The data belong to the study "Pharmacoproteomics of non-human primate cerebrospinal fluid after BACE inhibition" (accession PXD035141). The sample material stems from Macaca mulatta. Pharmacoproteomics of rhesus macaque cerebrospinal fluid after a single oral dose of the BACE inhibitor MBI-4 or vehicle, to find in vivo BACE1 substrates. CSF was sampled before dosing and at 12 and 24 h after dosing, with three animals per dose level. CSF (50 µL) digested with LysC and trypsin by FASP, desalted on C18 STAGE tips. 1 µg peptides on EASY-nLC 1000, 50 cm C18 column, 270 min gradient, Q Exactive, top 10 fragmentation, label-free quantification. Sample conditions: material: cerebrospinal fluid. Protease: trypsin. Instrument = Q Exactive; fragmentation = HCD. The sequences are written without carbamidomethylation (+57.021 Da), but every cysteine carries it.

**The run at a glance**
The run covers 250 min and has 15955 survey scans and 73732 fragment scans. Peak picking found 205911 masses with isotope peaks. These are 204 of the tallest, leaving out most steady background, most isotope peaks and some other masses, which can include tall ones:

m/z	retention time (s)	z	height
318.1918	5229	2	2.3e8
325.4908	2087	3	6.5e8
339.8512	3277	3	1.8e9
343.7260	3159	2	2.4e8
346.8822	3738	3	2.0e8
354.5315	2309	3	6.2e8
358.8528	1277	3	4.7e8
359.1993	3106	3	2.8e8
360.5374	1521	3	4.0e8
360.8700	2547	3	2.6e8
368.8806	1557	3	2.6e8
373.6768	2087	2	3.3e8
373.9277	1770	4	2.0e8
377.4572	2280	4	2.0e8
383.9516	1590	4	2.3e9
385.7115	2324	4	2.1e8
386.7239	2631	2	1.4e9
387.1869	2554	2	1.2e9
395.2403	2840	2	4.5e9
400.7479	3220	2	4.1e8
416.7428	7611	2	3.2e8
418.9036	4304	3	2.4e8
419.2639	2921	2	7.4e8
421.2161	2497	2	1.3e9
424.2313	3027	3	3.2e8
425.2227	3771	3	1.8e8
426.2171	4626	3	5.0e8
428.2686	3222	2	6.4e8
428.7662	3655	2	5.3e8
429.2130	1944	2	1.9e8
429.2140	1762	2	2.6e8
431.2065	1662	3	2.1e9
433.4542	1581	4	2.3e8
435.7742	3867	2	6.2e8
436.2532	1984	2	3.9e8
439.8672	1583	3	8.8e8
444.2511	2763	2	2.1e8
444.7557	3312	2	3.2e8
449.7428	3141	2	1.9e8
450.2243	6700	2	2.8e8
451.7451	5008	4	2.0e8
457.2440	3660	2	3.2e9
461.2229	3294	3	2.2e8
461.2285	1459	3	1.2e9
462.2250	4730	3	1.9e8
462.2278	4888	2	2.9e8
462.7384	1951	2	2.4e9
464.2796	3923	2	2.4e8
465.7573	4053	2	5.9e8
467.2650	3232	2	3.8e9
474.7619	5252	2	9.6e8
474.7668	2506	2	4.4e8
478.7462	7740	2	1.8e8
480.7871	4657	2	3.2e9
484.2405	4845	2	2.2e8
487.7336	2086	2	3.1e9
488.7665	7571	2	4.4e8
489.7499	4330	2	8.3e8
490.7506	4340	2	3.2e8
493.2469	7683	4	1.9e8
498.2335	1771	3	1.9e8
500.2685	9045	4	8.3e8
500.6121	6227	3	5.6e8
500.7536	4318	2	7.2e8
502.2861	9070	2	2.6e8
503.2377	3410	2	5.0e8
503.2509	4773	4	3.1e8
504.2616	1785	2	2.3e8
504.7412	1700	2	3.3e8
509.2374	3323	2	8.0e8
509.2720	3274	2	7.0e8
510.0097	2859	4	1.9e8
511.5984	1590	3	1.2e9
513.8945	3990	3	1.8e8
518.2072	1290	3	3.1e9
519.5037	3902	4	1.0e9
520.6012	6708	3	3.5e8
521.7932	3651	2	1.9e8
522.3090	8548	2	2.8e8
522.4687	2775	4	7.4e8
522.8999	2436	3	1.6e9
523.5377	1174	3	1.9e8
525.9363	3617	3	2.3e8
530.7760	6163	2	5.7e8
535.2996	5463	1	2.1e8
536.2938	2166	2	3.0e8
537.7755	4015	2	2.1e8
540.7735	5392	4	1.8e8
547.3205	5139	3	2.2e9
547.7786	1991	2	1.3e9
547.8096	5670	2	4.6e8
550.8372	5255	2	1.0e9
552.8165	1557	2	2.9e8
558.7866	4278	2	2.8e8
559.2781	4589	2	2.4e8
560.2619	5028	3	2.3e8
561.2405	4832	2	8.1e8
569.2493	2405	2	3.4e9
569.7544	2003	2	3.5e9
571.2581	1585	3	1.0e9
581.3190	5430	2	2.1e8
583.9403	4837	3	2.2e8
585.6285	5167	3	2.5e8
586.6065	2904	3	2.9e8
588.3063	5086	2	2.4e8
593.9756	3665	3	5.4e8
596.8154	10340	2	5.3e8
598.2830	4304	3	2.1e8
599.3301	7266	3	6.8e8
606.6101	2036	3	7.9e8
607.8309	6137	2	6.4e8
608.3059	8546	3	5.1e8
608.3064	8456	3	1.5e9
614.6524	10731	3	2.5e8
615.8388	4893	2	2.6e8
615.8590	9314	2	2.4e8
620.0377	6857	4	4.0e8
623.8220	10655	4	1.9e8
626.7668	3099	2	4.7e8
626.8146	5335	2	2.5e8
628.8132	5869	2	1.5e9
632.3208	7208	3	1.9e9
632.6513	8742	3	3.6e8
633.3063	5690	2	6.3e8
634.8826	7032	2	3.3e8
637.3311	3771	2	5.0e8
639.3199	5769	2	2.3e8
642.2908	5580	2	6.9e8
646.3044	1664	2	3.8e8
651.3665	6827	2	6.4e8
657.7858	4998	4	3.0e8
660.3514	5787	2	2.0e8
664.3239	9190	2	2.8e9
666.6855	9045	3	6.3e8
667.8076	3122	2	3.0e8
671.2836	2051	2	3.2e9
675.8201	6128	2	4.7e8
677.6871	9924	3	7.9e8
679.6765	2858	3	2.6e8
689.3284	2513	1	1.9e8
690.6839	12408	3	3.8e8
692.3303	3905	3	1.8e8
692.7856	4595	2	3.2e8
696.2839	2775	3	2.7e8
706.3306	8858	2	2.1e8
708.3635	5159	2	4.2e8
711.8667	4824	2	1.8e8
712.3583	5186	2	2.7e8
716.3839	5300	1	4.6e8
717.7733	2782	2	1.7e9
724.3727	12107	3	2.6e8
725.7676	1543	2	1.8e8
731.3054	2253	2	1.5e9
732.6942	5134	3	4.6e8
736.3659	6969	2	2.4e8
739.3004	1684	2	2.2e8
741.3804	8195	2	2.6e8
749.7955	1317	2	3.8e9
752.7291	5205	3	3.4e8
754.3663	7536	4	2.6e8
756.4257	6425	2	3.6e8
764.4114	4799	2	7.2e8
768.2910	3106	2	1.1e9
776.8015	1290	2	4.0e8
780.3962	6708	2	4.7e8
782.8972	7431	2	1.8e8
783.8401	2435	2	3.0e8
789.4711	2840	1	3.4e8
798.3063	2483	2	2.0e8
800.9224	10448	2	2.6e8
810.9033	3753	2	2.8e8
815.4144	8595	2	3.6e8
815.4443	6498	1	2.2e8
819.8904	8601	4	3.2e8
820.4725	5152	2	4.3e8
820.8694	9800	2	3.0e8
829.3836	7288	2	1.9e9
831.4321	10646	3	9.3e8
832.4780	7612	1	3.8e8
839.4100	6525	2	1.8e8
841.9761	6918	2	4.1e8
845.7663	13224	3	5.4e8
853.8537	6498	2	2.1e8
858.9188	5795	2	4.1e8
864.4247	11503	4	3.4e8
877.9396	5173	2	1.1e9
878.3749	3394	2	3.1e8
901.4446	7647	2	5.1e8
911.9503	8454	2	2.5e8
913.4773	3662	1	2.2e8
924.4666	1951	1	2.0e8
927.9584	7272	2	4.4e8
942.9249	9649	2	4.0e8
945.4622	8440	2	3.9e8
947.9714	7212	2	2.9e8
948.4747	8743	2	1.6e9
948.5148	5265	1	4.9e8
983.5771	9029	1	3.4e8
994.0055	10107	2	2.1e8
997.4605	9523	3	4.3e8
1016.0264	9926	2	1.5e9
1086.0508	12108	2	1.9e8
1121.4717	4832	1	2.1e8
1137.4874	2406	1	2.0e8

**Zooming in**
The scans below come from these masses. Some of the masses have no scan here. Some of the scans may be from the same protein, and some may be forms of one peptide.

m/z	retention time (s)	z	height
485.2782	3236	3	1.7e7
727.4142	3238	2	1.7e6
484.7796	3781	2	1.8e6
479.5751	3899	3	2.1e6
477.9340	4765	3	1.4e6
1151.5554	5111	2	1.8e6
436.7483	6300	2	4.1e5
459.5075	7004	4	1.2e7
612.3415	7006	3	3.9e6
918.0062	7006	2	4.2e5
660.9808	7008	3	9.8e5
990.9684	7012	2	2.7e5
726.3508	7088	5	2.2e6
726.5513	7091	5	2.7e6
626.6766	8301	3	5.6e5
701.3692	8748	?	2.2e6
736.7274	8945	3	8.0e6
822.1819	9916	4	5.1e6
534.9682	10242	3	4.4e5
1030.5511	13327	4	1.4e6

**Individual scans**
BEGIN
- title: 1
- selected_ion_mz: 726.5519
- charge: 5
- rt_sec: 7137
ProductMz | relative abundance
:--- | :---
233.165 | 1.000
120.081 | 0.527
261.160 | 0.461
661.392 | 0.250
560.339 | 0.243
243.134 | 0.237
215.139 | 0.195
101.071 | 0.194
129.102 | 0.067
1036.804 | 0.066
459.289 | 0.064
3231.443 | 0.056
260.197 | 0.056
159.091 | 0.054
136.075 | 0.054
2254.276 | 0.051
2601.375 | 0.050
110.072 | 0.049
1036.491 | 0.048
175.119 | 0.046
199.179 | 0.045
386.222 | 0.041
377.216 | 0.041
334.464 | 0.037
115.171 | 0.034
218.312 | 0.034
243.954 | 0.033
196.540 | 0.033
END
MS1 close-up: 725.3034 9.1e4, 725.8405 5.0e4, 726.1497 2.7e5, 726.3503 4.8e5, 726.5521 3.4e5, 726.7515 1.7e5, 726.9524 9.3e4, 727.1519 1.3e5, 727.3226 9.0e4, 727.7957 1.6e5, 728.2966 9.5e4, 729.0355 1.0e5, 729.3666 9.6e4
Annotation:
* 233.165 = a2
* 120.081 = immonium F
* 261.160 = b2
* 661.392 = y6
* 560.339 = y5
* 243.134 = int IE
* 215.139 = int IE-CO
* 101.071 = immonium Q
* 129.102 = y1-H2O
* 459.289 = y4
* 260.197 = y2
* 159.091 = immonium W
* 136.075 = immonium Y
* 110.072 = immonium H
* 386.222 = y7-H2O^2
Match: FIIEYEDTMHEPGLWHHQTEVSGTQTTAQLK picked at isotope +2
Match confidence: uncertain, 60%

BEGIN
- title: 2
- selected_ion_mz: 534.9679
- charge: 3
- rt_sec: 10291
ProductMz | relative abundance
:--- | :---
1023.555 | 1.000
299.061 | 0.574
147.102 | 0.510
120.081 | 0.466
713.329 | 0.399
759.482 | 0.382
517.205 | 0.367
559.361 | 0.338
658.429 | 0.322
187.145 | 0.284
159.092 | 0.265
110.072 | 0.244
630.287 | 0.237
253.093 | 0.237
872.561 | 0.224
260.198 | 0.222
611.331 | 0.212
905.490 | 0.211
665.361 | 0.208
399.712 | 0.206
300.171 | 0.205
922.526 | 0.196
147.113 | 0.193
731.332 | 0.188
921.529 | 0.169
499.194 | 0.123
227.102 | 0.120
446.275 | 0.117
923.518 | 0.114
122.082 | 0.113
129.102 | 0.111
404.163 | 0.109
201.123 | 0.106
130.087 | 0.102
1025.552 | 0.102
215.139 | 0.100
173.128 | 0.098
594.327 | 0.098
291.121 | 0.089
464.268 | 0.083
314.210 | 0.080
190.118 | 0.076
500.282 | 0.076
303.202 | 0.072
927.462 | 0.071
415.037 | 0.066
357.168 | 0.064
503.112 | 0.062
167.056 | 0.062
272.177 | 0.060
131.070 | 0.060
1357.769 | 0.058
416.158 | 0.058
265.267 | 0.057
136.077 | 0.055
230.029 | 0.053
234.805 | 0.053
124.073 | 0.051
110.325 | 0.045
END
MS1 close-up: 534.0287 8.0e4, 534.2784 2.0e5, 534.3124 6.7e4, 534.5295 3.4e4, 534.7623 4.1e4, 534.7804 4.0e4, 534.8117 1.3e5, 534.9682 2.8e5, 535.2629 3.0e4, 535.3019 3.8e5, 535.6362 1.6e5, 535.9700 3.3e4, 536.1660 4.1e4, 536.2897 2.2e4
Annotation:
* 713.329 = b6-H2O
* 759.482 = y6
* 517.205 = b4
* 559.361 = y4
* 658.429 = y5
* 159.092 = immonium W
* 110.072 = immonium H
* 630.287 = b5
* 253.093 = b2
* 872.561 = y7
* 260.198 = y2
* 147.113 = y1
* 731.332 = b6
* 499.194 = b4-H2O
* 446.275 = y3
* 129.102 = y1-H2O
* 130.087 = y1-NH3
* 314.210 = int LTV
* 927.462 = b8-H2O
* 357.168 = b6-H2O^2
* 416.158 = b3
* 136.077 = immonium Y
Match: HDYTLTLTVLWLK
Match confidence: secure, 99%

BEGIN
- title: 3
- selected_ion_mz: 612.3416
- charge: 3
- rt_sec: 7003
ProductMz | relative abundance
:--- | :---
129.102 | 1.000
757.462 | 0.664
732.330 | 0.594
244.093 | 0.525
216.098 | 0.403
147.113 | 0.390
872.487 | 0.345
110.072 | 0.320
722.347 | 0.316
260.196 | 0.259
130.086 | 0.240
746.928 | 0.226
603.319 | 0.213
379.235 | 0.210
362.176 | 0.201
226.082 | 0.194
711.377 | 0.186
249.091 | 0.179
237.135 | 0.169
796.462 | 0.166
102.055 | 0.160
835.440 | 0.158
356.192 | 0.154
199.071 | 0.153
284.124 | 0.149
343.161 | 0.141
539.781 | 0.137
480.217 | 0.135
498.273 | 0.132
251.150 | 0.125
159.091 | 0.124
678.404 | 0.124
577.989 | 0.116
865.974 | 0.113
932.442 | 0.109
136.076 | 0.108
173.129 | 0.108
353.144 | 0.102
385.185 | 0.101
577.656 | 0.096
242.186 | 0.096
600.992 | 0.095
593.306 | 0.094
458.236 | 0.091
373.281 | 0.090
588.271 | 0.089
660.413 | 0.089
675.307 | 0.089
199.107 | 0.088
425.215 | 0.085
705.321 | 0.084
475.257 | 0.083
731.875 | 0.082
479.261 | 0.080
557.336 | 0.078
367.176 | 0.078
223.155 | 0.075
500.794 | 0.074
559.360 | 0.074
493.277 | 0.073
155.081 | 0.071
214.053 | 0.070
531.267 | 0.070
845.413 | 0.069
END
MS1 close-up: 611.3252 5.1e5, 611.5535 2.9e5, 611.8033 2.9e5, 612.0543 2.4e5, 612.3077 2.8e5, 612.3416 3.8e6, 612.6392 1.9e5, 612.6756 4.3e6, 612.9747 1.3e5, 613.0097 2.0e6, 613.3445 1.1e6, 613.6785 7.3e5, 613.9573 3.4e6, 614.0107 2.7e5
Annotation:
* 129.102 = y1-H2O
* 757.462 = y6
* 244.093 = b2
* 216.098 = a2
* 147.113 = y1
* 872.487 = y7
* 110.072 = immonium H
* 722.347 = b6
* 260.196 = y2
* 130.086 = y1-NH3
* 746.928 = y12^2
* 379.235 = y6^2
* 226.082 = b2-H2O
* 237.135 = int VH
* 796.462 = y13^2
* 102.055 = immonium E
* 835.440 = b7
* 343.161 = b3
* 539.781 = b9^2
* 480.217 = b4
* 498.273 = int PTWI
* 251.150 = int HL
* 159.091 = immonium W
* 678.404 = y11^2
* 385.185 = int PTW
* 242.186 = y2-H2O
* 593.306 = b5
* 373.281 = y3
* 660.413 = y5
* 199.107 = int PT
* 705.321 = b6-NH3
* 731.875 = b12^2
* 479.261 = int EVHL
* 557.336 = y9^2
* 367.176 = int PTW-H2O
* 223.155 = int HL-CO
* 500.794 = y8^2
* 559.360 = y4
* 493.277 = int HLEI
* 531.267 = b9-NH3^2
Match: NEVHLEIKDPTWIIK
Match confidence: secure, 99%

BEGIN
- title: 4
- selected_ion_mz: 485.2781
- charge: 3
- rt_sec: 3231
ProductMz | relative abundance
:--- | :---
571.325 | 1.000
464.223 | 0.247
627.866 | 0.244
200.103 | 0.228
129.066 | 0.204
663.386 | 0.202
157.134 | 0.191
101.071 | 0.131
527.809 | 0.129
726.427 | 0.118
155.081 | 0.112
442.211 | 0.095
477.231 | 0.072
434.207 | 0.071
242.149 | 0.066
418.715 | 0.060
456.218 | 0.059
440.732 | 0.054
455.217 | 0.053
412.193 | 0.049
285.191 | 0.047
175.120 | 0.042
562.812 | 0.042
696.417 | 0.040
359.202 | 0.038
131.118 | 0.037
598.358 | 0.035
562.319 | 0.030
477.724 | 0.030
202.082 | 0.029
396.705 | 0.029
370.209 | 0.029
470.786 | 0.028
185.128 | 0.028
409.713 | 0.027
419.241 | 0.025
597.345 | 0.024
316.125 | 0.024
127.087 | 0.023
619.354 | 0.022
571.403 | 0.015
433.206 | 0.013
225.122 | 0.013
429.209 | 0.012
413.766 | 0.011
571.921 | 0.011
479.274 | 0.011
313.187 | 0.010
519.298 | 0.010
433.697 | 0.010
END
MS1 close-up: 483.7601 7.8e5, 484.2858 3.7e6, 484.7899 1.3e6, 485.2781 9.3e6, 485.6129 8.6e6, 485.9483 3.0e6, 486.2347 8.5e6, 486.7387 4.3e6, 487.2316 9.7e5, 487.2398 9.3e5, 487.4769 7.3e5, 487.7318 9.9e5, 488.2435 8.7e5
Annotation:
* 571.325 = y10^2
* 627.866 = y11^2
* 200.103 = b3
* 129.066 = b2
* 663.386 = y12^2
* 157.134 = int AI-CO
* 101.071 = a2
* 527.809 = y9^2
* 285.191 = a4
* 175.120 = y1
* 562.812 = y10-NH3^2
* 696.417 = y6-NH3
* 359.202 = y3
* 562.319 = y10-H2O^2
* 202.082 = int SN
* 470.786 = y8^2
* 185.128 = int AI
* 597.345 = y5-NH3
* 316.125 = int SNN
* 619.354 = y11-NH3^2
* 429.209 = int ISNN
* 413.766 = y7^2
* 479.274 = p-H2O^3
* 313.187 = b4
* 519.298 = y9-NH3^2
Match: GAAISNNIVVRPSR
Match confidence: secure, 99%

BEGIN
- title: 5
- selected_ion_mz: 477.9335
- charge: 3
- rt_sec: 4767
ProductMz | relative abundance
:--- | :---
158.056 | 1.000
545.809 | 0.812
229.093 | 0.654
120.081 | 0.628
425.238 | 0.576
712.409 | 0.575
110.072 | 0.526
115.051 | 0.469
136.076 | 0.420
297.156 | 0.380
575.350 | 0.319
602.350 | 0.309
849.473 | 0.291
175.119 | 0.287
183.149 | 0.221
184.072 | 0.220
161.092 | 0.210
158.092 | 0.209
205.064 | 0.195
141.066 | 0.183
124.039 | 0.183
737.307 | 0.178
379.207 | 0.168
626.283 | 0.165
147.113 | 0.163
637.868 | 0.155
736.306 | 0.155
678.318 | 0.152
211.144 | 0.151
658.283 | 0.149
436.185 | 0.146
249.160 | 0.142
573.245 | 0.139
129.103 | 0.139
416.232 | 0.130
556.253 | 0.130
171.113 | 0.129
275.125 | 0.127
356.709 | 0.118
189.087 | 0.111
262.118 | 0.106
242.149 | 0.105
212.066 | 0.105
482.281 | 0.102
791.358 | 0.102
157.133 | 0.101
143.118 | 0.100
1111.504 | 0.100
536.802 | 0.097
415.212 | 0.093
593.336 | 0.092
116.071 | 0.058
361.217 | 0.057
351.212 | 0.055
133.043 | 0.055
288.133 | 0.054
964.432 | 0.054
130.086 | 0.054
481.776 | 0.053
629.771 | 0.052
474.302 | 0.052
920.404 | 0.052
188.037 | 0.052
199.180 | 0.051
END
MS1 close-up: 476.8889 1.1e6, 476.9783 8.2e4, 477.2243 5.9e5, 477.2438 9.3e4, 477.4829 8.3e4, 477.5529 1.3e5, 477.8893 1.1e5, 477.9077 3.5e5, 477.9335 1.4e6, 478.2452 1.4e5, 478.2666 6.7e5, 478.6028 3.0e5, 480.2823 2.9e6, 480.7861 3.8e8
Annotation:
* 158.056 = b1
* 545.809 = y10^2
* 229.093 = b2
* 425.238 = y7^2
* 712.409 = y6
* 110.072 = immonium H
* 575.350 = y5
* 602.350 = y11^2
* 849.473 = y7
* 175.119 = y1
* 158.092 = y1-NH3
* 379.207 = int GAIH
* 637.868 = y12^2
* 416.232 = y7-H2O^2
* 171.113 = int LG
* 275.125 = int HH
* 356.709 = y6^2
* 242.149 = int ALG
* 212.066 = b2-NH3
* 143.118 = int LG-CO
* 536.802 = y10-H2O^2
* 361.217 = y3
* 481.776 = y8^2
* 474.302 = y4
Match: [Carbamyl]-NALGAIHHTISVR
Match confidence: probable, 85%

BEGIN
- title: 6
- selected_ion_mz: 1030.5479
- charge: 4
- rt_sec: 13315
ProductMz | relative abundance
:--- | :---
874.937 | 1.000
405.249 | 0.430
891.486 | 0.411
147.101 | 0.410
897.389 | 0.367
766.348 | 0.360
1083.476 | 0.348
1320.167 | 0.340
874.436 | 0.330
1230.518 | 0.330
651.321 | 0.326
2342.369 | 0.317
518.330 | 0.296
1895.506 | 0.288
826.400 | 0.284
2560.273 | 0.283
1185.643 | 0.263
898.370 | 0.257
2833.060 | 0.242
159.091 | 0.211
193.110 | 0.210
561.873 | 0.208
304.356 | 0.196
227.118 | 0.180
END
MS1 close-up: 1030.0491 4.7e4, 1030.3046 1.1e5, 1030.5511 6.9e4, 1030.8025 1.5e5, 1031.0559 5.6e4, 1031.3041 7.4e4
Annotation:
* 874.937 = y14^2 13C
* 405.249 = int LPPP
* 897.389 = y7
* 766.348 = y6
* 1083.476 = y8
* 874.436 = y14^2
* 651.321 = y5
* 159.091 = immonium W
Match: LEPITLQSGQSLVLPCRPPIGLPPPIIFWMDNSFQR picked at isotope +2
Match confidence: outside chance, 35%
Lower-ranked matches: LEPITLQ[Deamidated]SGQSLVLPCRPPIGLPPPIIFWMDNSFQR picked at isotope +1 (outside chance, 10%); LEPITLQSGQ[Deamidated]SLVLPCRPPIGLPPPIIFWMDNSFQR picked at isotope +1 (outside chance, 10%)
Either deamidation, or the instrument picked a heavier isotope.

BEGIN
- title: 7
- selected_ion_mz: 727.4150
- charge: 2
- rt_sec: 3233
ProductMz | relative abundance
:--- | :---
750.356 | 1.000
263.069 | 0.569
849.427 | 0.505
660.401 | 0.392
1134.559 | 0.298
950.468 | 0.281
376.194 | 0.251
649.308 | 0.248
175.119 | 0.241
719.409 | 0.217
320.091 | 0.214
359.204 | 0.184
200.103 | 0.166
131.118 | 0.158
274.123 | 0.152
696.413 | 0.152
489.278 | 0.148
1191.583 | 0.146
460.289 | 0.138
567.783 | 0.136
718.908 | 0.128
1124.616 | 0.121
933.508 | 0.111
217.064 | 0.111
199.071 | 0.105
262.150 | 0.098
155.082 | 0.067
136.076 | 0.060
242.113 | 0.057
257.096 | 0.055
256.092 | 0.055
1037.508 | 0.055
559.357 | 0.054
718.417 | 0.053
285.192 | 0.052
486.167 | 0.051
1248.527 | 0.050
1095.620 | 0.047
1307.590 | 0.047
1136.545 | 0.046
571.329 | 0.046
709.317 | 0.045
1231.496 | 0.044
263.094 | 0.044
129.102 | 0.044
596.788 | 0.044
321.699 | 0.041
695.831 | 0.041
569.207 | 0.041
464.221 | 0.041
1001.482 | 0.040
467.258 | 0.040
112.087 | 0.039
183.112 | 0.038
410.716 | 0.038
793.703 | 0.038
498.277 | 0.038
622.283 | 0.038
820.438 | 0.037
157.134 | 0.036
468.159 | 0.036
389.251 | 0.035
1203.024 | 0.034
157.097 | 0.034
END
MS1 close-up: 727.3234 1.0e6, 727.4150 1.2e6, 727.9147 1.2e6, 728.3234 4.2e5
The same neutral mass as scan 4, at another charge and at about the same time. Recurring here: scan 4's b3, y1, y3 and y10^2.
Annotation:
* 175.119 = y1
* 719.409 = p-NH3^2 13C
* 359.204 = y3
* 200.103 = b3
* 696.413 = y6-NH3
* 718.908 = p-NH3^2
* 1124.616 = y10-NH3
* 262.150 = y2
* 718.417 = p-H2O^2
* 1095.620 = b11
* 571.329 = y10^2
* 112.087 = immonium R-NH3
* 498.277 = y4-NH3
Match: GAAISNNIVVRPSR
Match confidence: probable, 90%
Another precursor seems to contribute: M[Oxidation]DGPSTVTCINSR [z=2] - b2 263.069, b3 320.091, y3 376.194, y4 489.278, y5 649.308, y6 750.356, y7 849.427, y8 950.468, y9 1037.508, y10 1134.559, y11 1191.583

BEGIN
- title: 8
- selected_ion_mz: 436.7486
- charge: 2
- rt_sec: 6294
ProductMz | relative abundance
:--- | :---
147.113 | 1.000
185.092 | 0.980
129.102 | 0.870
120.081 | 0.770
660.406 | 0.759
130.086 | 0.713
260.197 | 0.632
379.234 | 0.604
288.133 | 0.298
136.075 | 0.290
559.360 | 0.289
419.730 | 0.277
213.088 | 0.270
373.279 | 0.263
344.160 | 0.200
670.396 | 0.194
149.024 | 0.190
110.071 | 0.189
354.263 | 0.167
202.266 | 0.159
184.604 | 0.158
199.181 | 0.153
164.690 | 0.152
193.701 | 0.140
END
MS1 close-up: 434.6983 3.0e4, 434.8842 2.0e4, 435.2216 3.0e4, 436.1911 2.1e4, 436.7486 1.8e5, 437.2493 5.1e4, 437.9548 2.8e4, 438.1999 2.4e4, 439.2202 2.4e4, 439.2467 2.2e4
Against scan 3, this peptide measures about 962.52 Da lighter. Shared peaks include scan 3's y1, y2, y3, y4, y5 and y6^2.
Annotation:
* 147.113 = y1
* 185.092 = a2
* 129.102 = y1-H2O
* 660.406 = y5
* 130.086 = y1-NH3
* 260.197 = y2
* 379.234 = y6^2
* 288.133 = int TW
* 559.360 = y4
* 213.088 = b2
* 373.279 = y3
Match: DPTWIIK
Match confidence: secure, 98%

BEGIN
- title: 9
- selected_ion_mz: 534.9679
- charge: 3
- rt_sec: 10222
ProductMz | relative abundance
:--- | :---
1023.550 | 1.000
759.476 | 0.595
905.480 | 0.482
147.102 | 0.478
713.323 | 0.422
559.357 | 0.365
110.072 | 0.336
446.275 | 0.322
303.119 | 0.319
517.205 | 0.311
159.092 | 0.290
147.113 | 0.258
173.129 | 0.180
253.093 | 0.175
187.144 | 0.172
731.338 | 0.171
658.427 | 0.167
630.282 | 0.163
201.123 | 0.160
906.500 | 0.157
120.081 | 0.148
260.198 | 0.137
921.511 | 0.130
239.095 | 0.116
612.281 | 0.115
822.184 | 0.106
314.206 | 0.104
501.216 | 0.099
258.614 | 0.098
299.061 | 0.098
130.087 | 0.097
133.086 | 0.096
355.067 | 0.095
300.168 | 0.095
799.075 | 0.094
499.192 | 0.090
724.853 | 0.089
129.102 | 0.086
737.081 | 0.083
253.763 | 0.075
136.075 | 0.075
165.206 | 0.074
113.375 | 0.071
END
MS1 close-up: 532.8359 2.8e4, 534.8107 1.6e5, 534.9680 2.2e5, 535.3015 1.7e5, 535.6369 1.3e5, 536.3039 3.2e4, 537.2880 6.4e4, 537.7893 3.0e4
The same precursor as scan 2. Shared peaks include that scan's b5, b6, y1, y2, y3, y4, y5 and y6.
Annotation:
* 759.476 = y6
* 713.323 = b6-H2O
* 559.357 = y4
* 110.072 = immonium H
* 446.275 = y3
* 517.205 = b4
* 159.092 = immonium W
* 147.113 = y1
* 173.129 = int TV-CO
* 253.093 = b2
* 731.338 = b6
* 658.427 = y5
* 630.282 = b5
* 201.123 = int TV
* 260.198 = y2
* 612.281 = b5-H2O
* 314.206 = int LTV
* 130.087 = y1-NH3
* 300.168 = int LW
* 499.192 = b4-H2O
* 129.102 = y1-H2O
* 136.075 = immonium Y
Match: HDYTLTLTVLWLK
Match confidence: secure, 99%

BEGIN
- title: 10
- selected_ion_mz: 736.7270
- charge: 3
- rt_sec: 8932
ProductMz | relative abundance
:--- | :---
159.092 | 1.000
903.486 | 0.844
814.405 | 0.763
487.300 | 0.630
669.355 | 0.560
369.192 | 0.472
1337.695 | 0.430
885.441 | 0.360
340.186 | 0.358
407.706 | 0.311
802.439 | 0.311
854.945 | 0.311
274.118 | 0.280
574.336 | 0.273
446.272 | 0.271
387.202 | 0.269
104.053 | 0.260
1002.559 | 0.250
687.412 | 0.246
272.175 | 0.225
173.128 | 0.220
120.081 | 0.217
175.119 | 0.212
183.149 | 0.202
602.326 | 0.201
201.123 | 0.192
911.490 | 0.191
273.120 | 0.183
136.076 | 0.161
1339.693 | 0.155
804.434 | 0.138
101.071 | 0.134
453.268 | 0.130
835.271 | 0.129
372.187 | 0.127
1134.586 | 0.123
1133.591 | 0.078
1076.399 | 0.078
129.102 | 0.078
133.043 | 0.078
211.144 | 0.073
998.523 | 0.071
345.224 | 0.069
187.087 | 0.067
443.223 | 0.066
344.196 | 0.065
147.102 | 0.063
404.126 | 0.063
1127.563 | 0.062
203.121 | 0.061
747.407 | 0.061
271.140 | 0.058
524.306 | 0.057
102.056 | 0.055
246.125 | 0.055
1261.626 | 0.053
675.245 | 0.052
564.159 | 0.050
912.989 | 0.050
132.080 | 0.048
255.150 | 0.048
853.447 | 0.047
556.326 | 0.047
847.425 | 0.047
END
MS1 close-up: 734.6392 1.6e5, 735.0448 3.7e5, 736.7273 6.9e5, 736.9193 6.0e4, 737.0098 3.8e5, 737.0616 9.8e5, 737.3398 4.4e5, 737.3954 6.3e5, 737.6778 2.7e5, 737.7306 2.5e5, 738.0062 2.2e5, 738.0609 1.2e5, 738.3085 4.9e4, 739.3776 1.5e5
Annotation:
* 159.092 = immonium W
* 814.405 = y7
* 487.300 = y4
* 669.355 = y12^2
* 369.192 = b3-H2O
* 1337.695 = y12
* 885.441 = y8
* 340.186 = int PIE
* 407.706 = y7^2
* 854.945 = y16^2
* 274.118 = int SW
* 387.202 = b3
* 173.128 = a2
* 183.149 = int PI-CO
* 602.326 = y5
* 201.123 = b2
* 911.490 = y17^2
* 273.120 = int TNG
* 804.434 = y15^2
* 453.268 = int PIEI
* 372.187 = int TNGV
* 129.102 = y1-H2O
* 211.144 = int PI
* 998.523 = y9
* 443.223 = y8^2
* 1127.563 = y10
* 747.407 = y14^2
* 271.140 = int NGV
* 524.306 = int PIEIA
* 102.056 = immonium E
* 246.125 = int SW-CO
* 853.447 = b8-H2O
Match: ISWLTNGVPIEIAPDDPSRK
Match confidence: secure, 99%

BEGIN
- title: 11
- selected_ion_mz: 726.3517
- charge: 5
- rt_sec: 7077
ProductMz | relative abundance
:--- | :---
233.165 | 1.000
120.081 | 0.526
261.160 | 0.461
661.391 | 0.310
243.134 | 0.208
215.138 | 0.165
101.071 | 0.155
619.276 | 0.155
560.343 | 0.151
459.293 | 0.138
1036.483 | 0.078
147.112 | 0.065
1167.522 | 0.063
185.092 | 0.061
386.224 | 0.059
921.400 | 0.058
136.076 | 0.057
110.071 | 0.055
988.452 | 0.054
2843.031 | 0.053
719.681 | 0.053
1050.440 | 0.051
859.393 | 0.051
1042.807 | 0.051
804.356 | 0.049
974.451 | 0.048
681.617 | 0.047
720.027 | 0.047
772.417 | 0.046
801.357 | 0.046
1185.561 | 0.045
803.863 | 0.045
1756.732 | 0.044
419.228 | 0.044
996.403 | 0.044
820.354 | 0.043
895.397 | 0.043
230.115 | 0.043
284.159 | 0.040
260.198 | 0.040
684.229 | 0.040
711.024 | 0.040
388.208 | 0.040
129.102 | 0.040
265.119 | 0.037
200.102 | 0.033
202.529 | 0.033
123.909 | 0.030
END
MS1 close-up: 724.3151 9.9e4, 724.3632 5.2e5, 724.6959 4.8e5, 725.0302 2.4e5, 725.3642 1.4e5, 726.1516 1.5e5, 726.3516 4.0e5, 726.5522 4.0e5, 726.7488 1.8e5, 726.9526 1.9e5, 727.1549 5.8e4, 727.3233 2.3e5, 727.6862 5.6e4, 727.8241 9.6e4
Annotation:
* 233.165 = a2
* 120.081 = immonium F
* 261.160 = b2
* 661.391 = y6
* 243.134 = int IE
* 215.138 = int IE-CO
* 101.071 = immonium Q
* 560.343 = y5
* 459.293 = y4
* 147.112 = y1
* 386.224 = y7-H2O^2
* 136.076 = immonium Y
* 110.071 = immonium H
* 772.417 = y7-NH3
* 230.115 = int QT
* 260.198 = y2
* 129.102 = y1-H2O
* 200.102 = int AQ
Match: FIIEYEDTMHEPGLWHHQTEVSGTQTTAQLK picked at isotope +1
Match confidence: uncertain, 60%

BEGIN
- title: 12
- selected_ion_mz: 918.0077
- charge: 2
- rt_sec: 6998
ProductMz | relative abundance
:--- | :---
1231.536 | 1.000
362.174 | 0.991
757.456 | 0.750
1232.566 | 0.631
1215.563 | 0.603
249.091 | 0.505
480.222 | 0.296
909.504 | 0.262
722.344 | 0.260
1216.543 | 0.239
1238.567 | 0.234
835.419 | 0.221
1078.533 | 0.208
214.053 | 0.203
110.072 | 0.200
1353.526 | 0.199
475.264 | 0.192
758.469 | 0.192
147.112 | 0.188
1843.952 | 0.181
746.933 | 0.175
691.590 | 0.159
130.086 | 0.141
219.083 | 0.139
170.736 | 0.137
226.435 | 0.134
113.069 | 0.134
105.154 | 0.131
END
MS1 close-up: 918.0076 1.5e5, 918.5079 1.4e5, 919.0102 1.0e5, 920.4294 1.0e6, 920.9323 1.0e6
Same neutral mass as scan 3, in a different charge state and at about the same time. The peaks in common include scan 3's b4, b6, y1, y6 and y12^2.
Annotation:
* 757.456 = y6
* 480.222 = b4
* 909.504 = p-NH3^2
* 722.344 = b6
* 835.419 = b7
* 1078.533 = b9
* 110.072 = immonium H
* 147.112 = y1
* 746.933 = y12^2
* 130.086 = y1-NH3
Match: NEVHLEIKDPTWIIK
Match confidence: probable, 90%

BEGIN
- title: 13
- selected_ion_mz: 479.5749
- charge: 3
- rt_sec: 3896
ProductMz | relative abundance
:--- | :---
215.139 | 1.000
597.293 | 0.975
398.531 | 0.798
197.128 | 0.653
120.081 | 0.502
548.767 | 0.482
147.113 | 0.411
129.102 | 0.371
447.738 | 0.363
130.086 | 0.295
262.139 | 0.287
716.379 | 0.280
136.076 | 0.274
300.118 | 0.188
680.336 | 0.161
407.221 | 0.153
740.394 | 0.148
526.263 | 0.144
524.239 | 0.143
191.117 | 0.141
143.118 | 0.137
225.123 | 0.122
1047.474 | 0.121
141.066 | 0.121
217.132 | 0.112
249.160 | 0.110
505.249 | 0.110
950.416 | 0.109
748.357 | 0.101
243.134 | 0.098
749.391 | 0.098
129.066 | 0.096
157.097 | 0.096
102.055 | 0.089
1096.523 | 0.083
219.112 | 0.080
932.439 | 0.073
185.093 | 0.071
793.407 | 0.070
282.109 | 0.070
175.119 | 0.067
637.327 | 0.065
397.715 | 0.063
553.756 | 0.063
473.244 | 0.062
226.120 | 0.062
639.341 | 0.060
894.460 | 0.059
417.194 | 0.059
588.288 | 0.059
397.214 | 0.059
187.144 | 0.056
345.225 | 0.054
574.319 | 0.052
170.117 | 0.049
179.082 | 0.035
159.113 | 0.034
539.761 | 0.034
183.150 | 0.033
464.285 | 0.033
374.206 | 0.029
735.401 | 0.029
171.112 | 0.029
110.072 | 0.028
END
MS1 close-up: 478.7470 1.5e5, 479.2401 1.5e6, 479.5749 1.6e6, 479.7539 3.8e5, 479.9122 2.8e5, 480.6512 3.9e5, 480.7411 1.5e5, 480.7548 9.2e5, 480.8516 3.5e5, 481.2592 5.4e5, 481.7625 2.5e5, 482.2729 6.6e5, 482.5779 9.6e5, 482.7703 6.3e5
Annotation:
* 215.139 = a2
* 597.293 = y10^2
* 398.531 = y10^3
* 120.081 = immonium F
* 548.767 = y9^2
* 147.113 = y1
* 129.102 = y1-H2O
* 447.738 = y7^2
* 130.086 = y1-NH3
* 262.139 = y2
* 300.118 = int PSD
* 524.239 = b5-H2O
* 225.123 = b2-H2O
* 505.249 = y8^2
* 243.134 = b2
* 157.097 = int PS-CO
* 102.055 = a1
* 1096.523 = y9
* 185.093 = int PS
* 282.109 = int PSD-H2O
* 894.460 = y7
* 588.288 = y10-H2O^2
* 539.761 = y9-H2O^2
* 374.206 = y6-H2O^2
Match: ELPSDERFTVDK picked at isotope +1
Match confidence: secure, 99%

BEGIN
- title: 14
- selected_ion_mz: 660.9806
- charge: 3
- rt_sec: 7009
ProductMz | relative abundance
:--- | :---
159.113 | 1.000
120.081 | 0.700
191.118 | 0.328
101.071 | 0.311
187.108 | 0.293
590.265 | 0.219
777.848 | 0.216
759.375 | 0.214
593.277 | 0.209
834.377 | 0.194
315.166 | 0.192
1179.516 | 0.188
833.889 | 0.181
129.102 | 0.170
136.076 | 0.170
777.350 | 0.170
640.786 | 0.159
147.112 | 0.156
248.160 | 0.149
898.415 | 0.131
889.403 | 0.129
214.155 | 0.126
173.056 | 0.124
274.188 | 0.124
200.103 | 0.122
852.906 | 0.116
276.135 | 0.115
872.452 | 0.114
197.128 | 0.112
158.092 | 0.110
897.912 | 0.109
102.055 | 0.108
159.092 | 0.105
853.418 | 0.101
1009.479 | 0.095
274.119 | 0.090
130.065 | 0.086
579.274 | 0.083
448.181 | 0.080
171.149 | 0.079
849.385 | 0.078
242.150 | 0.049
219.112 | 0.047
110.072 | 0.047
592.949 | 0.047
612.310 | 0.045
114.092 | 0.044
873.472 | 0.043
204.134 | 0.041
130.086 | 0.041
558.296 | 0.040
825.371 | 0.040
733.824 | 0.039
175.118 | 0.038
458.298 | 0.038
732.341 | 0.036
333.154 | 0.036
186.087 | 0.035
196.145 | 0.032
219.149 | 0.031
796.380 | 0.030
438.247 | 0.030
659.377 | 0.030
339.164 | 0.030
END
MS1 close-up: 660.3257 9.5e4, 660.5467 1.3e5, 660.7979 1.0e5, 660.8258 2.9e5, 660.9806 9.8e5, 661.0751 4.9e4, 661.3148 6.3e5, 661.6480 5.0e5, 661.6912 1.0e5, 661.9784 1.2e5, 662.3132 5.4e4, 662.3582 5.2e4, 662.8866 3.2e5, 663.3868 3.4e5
Annotation:
* 159.113 = a2
* 101.071 = immonium Q
* 187.108 = b2
* 590.265 = y11^2
* 777.848 = y14^2 13C
* 315.166 = b3
* 1179.516 = y11
* 833.889 = y15^2
* 129.102 = y1-H2O
* 777.350 = y14^2
* 640.786 = y12^2
* 147.112 = y1
* 248.160 = y2
* 898.415 = y16^2 13C
* 889.403 = y16-NH3^2
* 897.912 = y16^2
* 159.092 = immonium W
* 130.086 = y1-NH3
* 825.371 = y15-NH3^2
* 733.824 = y13^2
* 458.298 = y4
* 659.377 = y6
Match: SVQLSWTPGDDNNSPITK + a sodium ion in place of a proton (+21.982 Da) (site open)
Match confidence: probable, 90%

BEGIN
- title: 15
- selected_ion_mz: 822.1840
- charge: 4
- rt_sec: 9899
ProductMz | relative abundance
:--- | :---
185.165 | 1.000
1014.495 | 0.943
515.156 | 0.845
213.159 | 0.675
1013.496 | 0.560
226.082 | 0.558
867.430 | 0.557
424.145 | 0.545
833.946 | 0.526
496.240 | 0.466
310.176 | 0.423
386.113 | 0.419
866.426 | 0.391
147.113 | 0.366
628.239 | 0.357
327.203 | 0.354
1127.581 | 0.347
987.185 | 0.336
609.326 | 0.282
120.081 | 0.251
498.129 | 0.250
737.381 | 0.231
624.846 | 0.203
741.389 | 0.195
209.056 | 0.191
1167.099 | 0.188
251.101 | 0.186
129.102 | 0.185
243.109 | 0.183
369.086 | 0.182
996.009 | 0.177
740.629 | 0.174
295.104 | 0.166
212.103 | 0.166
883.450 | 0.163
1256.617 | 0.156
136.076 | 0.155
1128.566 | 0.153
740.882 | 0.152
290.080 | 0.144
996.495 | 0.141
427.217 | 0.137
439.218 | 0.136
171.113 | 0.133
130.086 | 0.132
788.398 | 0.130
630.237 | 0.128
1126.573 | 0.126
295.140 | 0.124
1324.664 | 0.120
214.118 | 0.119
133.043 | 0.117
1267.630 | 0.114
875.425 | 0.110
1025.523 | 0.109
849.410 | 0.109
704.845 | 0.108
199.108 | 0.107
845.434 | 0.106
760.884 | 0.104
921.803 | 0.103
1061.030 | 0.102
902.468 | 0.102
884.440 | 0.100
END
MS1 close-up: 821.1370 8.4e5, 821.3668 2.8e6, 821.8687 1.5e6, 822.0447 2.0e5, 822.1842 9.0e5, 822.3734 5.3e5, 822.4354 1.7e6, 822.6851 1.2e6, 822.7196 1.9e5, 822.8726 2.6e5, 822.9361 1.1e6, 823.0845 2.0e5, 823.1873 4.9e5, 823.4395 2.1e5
Annotation:
* 185.165 = a2
* 213.159 = b2
* 833.946 = y15^2
* 310.176 = b3-NH3
* 147.113 = y1
* 327.203 = b3
* 987.185 = y26^3
* 737.381 = y6-NH3
* 624.846 = y11^2
* 1167.099 = y20^2
* 129.102 = y1-H2O
* 883.450 = y23^3
* 136.076 = immonium Y
* 427.217 = int PTLD
* 130.086 = y1-NH3
* 1324.664 = y23^2
* 902.468 = y16^2
Match: IVNPTLDSLTLEWHPPSHPNGILTEYTLK
Match confidence: probable, 90%

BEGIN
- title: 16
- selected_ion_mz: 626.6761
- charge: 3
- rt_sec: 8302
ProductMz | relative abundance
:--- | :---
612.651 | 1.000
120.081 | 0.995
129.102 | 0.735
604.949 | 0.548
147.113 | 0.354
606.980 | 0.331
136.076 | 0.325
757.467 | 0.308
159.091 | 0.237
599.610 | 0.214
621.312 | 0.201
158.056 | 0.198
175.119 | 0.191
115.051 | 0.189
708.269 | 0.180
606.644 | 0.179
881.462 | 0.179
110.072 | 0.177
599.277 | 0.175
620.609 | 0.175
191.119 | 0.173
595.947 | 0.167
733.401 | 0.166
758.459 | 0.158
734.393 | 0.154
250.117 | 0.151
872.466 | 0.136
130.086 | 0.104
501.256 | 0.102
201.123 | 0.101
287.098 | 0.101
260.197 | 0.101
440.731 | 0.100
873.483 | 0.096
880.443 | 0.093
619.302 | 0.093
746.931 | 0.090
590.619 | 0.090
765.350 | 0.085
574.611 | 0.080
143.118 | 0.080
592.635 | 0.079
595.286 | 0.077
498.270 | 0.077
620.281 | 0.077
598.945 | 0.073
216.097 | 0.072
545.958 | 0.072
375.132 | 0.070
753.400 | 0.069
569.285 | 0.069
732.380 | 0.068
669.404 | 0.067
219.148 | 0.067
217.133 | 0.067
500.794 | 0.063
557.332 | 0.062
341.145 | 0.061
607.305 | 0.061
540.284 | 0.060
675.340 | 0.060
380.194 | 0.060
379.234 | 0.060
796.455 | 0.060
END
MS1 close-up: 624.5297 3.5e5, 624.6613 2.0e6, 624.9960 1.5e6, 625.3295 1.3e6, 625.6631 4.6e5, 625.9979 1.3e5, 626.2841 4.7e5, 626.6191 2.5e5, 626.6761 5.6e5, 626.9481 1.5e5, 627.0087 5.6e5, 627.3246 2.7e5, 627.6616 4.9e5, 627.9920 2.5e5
Relative to scan 3, this peptide measures about 43.00 Da heavier. Shared peaks include scan 3's y1, y2, y6, y6^2, y8^2, y9^2, y12^2 and y13^2. Moved by the same mass: scan 3's b2 to 287.098, b6 to 765.350.
Annotation:
* 129.102 = y1-H2O
* 147.113 = y1
* 757.467 = y6
* 159.091 = immonium W
* 158.056 = b1
* 110.072 = immonium H
* 130.086 = y1-NH3
* 287.098 = b2
* 260.197 = y2
* 746.931 = y12^2
* 765.350 = b6
* 500.794 = y8^2
* 557.332 = y9^2
* 379.234 = y6^2
* 796.455 = y13^2
Match: [Carbamyl]-NEVHLEIKDPTWIIK
Match confidence: probable, 85%

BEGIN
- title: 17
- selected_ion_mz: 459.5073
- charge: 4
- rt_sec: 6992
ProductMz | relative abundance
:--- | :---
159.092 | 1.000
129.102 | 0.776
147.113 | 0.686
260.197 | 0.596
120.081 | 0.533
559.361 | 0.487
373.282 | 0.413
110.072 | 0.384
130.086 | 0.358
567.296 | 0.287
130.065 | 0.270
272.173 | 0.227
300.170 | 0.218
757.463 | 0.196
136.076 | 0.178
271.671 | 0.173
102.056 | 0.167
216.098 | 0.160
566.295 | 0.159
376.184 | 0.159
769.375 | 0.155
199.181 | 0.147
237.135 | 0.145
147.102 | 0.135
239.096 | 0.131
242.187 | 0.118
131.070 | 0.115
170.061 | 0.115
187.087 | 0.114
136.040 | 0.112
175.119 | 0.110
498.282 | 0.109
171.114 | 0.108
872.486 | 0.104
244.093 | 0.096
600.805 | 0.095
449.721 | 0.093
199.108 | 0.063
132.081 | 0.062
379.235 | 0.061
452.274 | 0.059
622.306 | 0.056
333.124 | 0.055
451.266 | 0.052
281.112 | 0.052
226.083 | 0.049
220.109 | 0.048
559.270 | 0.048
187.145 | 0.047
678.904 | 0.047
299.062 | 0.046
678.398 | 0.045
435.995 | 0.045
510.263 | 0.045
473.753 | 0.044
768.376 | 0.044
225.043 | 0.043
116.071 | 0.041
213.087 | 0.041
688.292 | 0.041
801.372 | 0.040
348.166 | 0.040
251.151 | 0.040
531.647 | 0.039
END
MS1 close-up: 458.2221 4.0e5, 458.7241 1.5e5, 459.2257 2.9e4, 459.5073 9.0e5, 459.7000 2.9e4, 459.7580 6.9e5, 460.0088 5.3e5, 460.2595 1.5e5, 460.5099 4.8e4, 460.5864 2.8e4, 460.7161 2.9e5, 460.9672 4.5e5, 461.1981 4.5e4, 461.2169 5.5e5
Same neutral mass as scan 3, at another charge and at about the same time. Shared peaks include that scan's y1, y2, y3, y4, y6, y6^2, y7 and y11^2.
Annotation:
* 159.092 = immonium W
* 129.102 = y1-H2O
* 147.113 = y1
* 260.197 = y2
* 559.361 = y4
* 373.282 = y3
* 110.072 = immonium H
* 130.086 = y1-NH3
* 300.170 = int WI
* 757.463 = y6
* 271.671 = y4-NH3^2
* 102.056 = immonium E
* 216.098 = a2
* 237.135 = int VH
* 242.187 = y2-H2O
* 498.282 = y12^3
* 171.114 = int PT-CO
* 872.486 = y7
* 244.093 = b2
* 199.108 = int PT
* 379.235 = y6^2
* 226.083 = b2-H2O
* 187.145 = y3^2
* 678.904 = y11^2 13C
* 678.398 = y11^2
* 473.753 = b8-NH3^2
* 213.087 = int DP
* 251.151 = int HL
Match: NEVHLEIKDPTWIIK
Match confidence: secure, 99%

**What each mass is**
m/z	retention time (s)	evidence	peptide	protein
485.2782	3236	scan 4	GAAISNNIVVRPSR	NRCAM
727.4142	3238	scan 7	GAAISNNIVVRPSR	NRCAM
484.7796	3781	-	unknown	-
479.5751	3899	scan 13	ELPSDERFTVDK picked at isotope +1	NRCAM
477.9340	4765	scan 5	[Carbamyl]-NALGAIHHTISVR	NRCAM
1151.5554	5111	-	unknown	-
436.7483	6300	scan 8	DPTWIIK	NRCAM
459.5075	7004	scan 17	NEVHLEIKDPTWIIK	NRCAM
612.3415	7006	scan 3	NEVHLEIKDPTWIIK	NRCAM
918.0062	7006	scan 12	NEVHLEIKDPTWIIK	NRCAM
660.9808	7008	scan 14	SVQLSWTPGDDNNSPITK with a sodium ion in place of a proton (+21.982 Da); the site is not settled	NRCAM
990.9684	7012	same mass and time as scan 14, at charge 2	SVQLSWTPGDDNNSPITK plus a sodium ion in place of a proton (+21.982 Da), site not determined	NRCAM
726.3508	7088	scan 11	FIIEYEDTMHEPGLWHHQTEVSGTQTTAQLK picked at isotope +1 (uncertain)	NRCAM, if the peptide is right
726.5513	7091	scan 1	FIIEYEDTMHEPGLWHHQTEVSGTQTTAQLK picked at isotope +2 (uncertain)	NRCAM, if the peptide is right
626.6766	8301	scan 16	[Carbamyl]-NEVHLEIKDPTWIIK	NRCAM
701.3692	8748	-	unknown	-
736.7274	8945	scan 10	ISWLTNGVPIEIAPDDPSRK	NRCAM
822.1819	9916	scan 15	IVNPTLDSLTLEWHPPSHPNGILTEYTLK	NRCAM
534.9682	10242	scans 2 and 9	HDYTLTLTVLWLK	NRCAM
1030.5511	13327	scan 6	LEPITLQSGQSLVLPCRPPIGLPPPIIFWMDNSFQR picked at isotope +2 (only a guess)	NRCAM, if the peptide is right

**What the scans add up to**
- Scans 2, 3, 4, 5, 7, 8, 9, 10, 12, 13, 14, 15, 16 and 17: 9 peptides of Neuronal cell adhesion molecule (NRCAM, F6V7H4). These scans cover residues 130-143, 344-356, 392-411, 536-550, 571-583, 587-598, 662-679 and 960-988 of its 1308 residues. Scans 1, 6 and 11 may belong here too.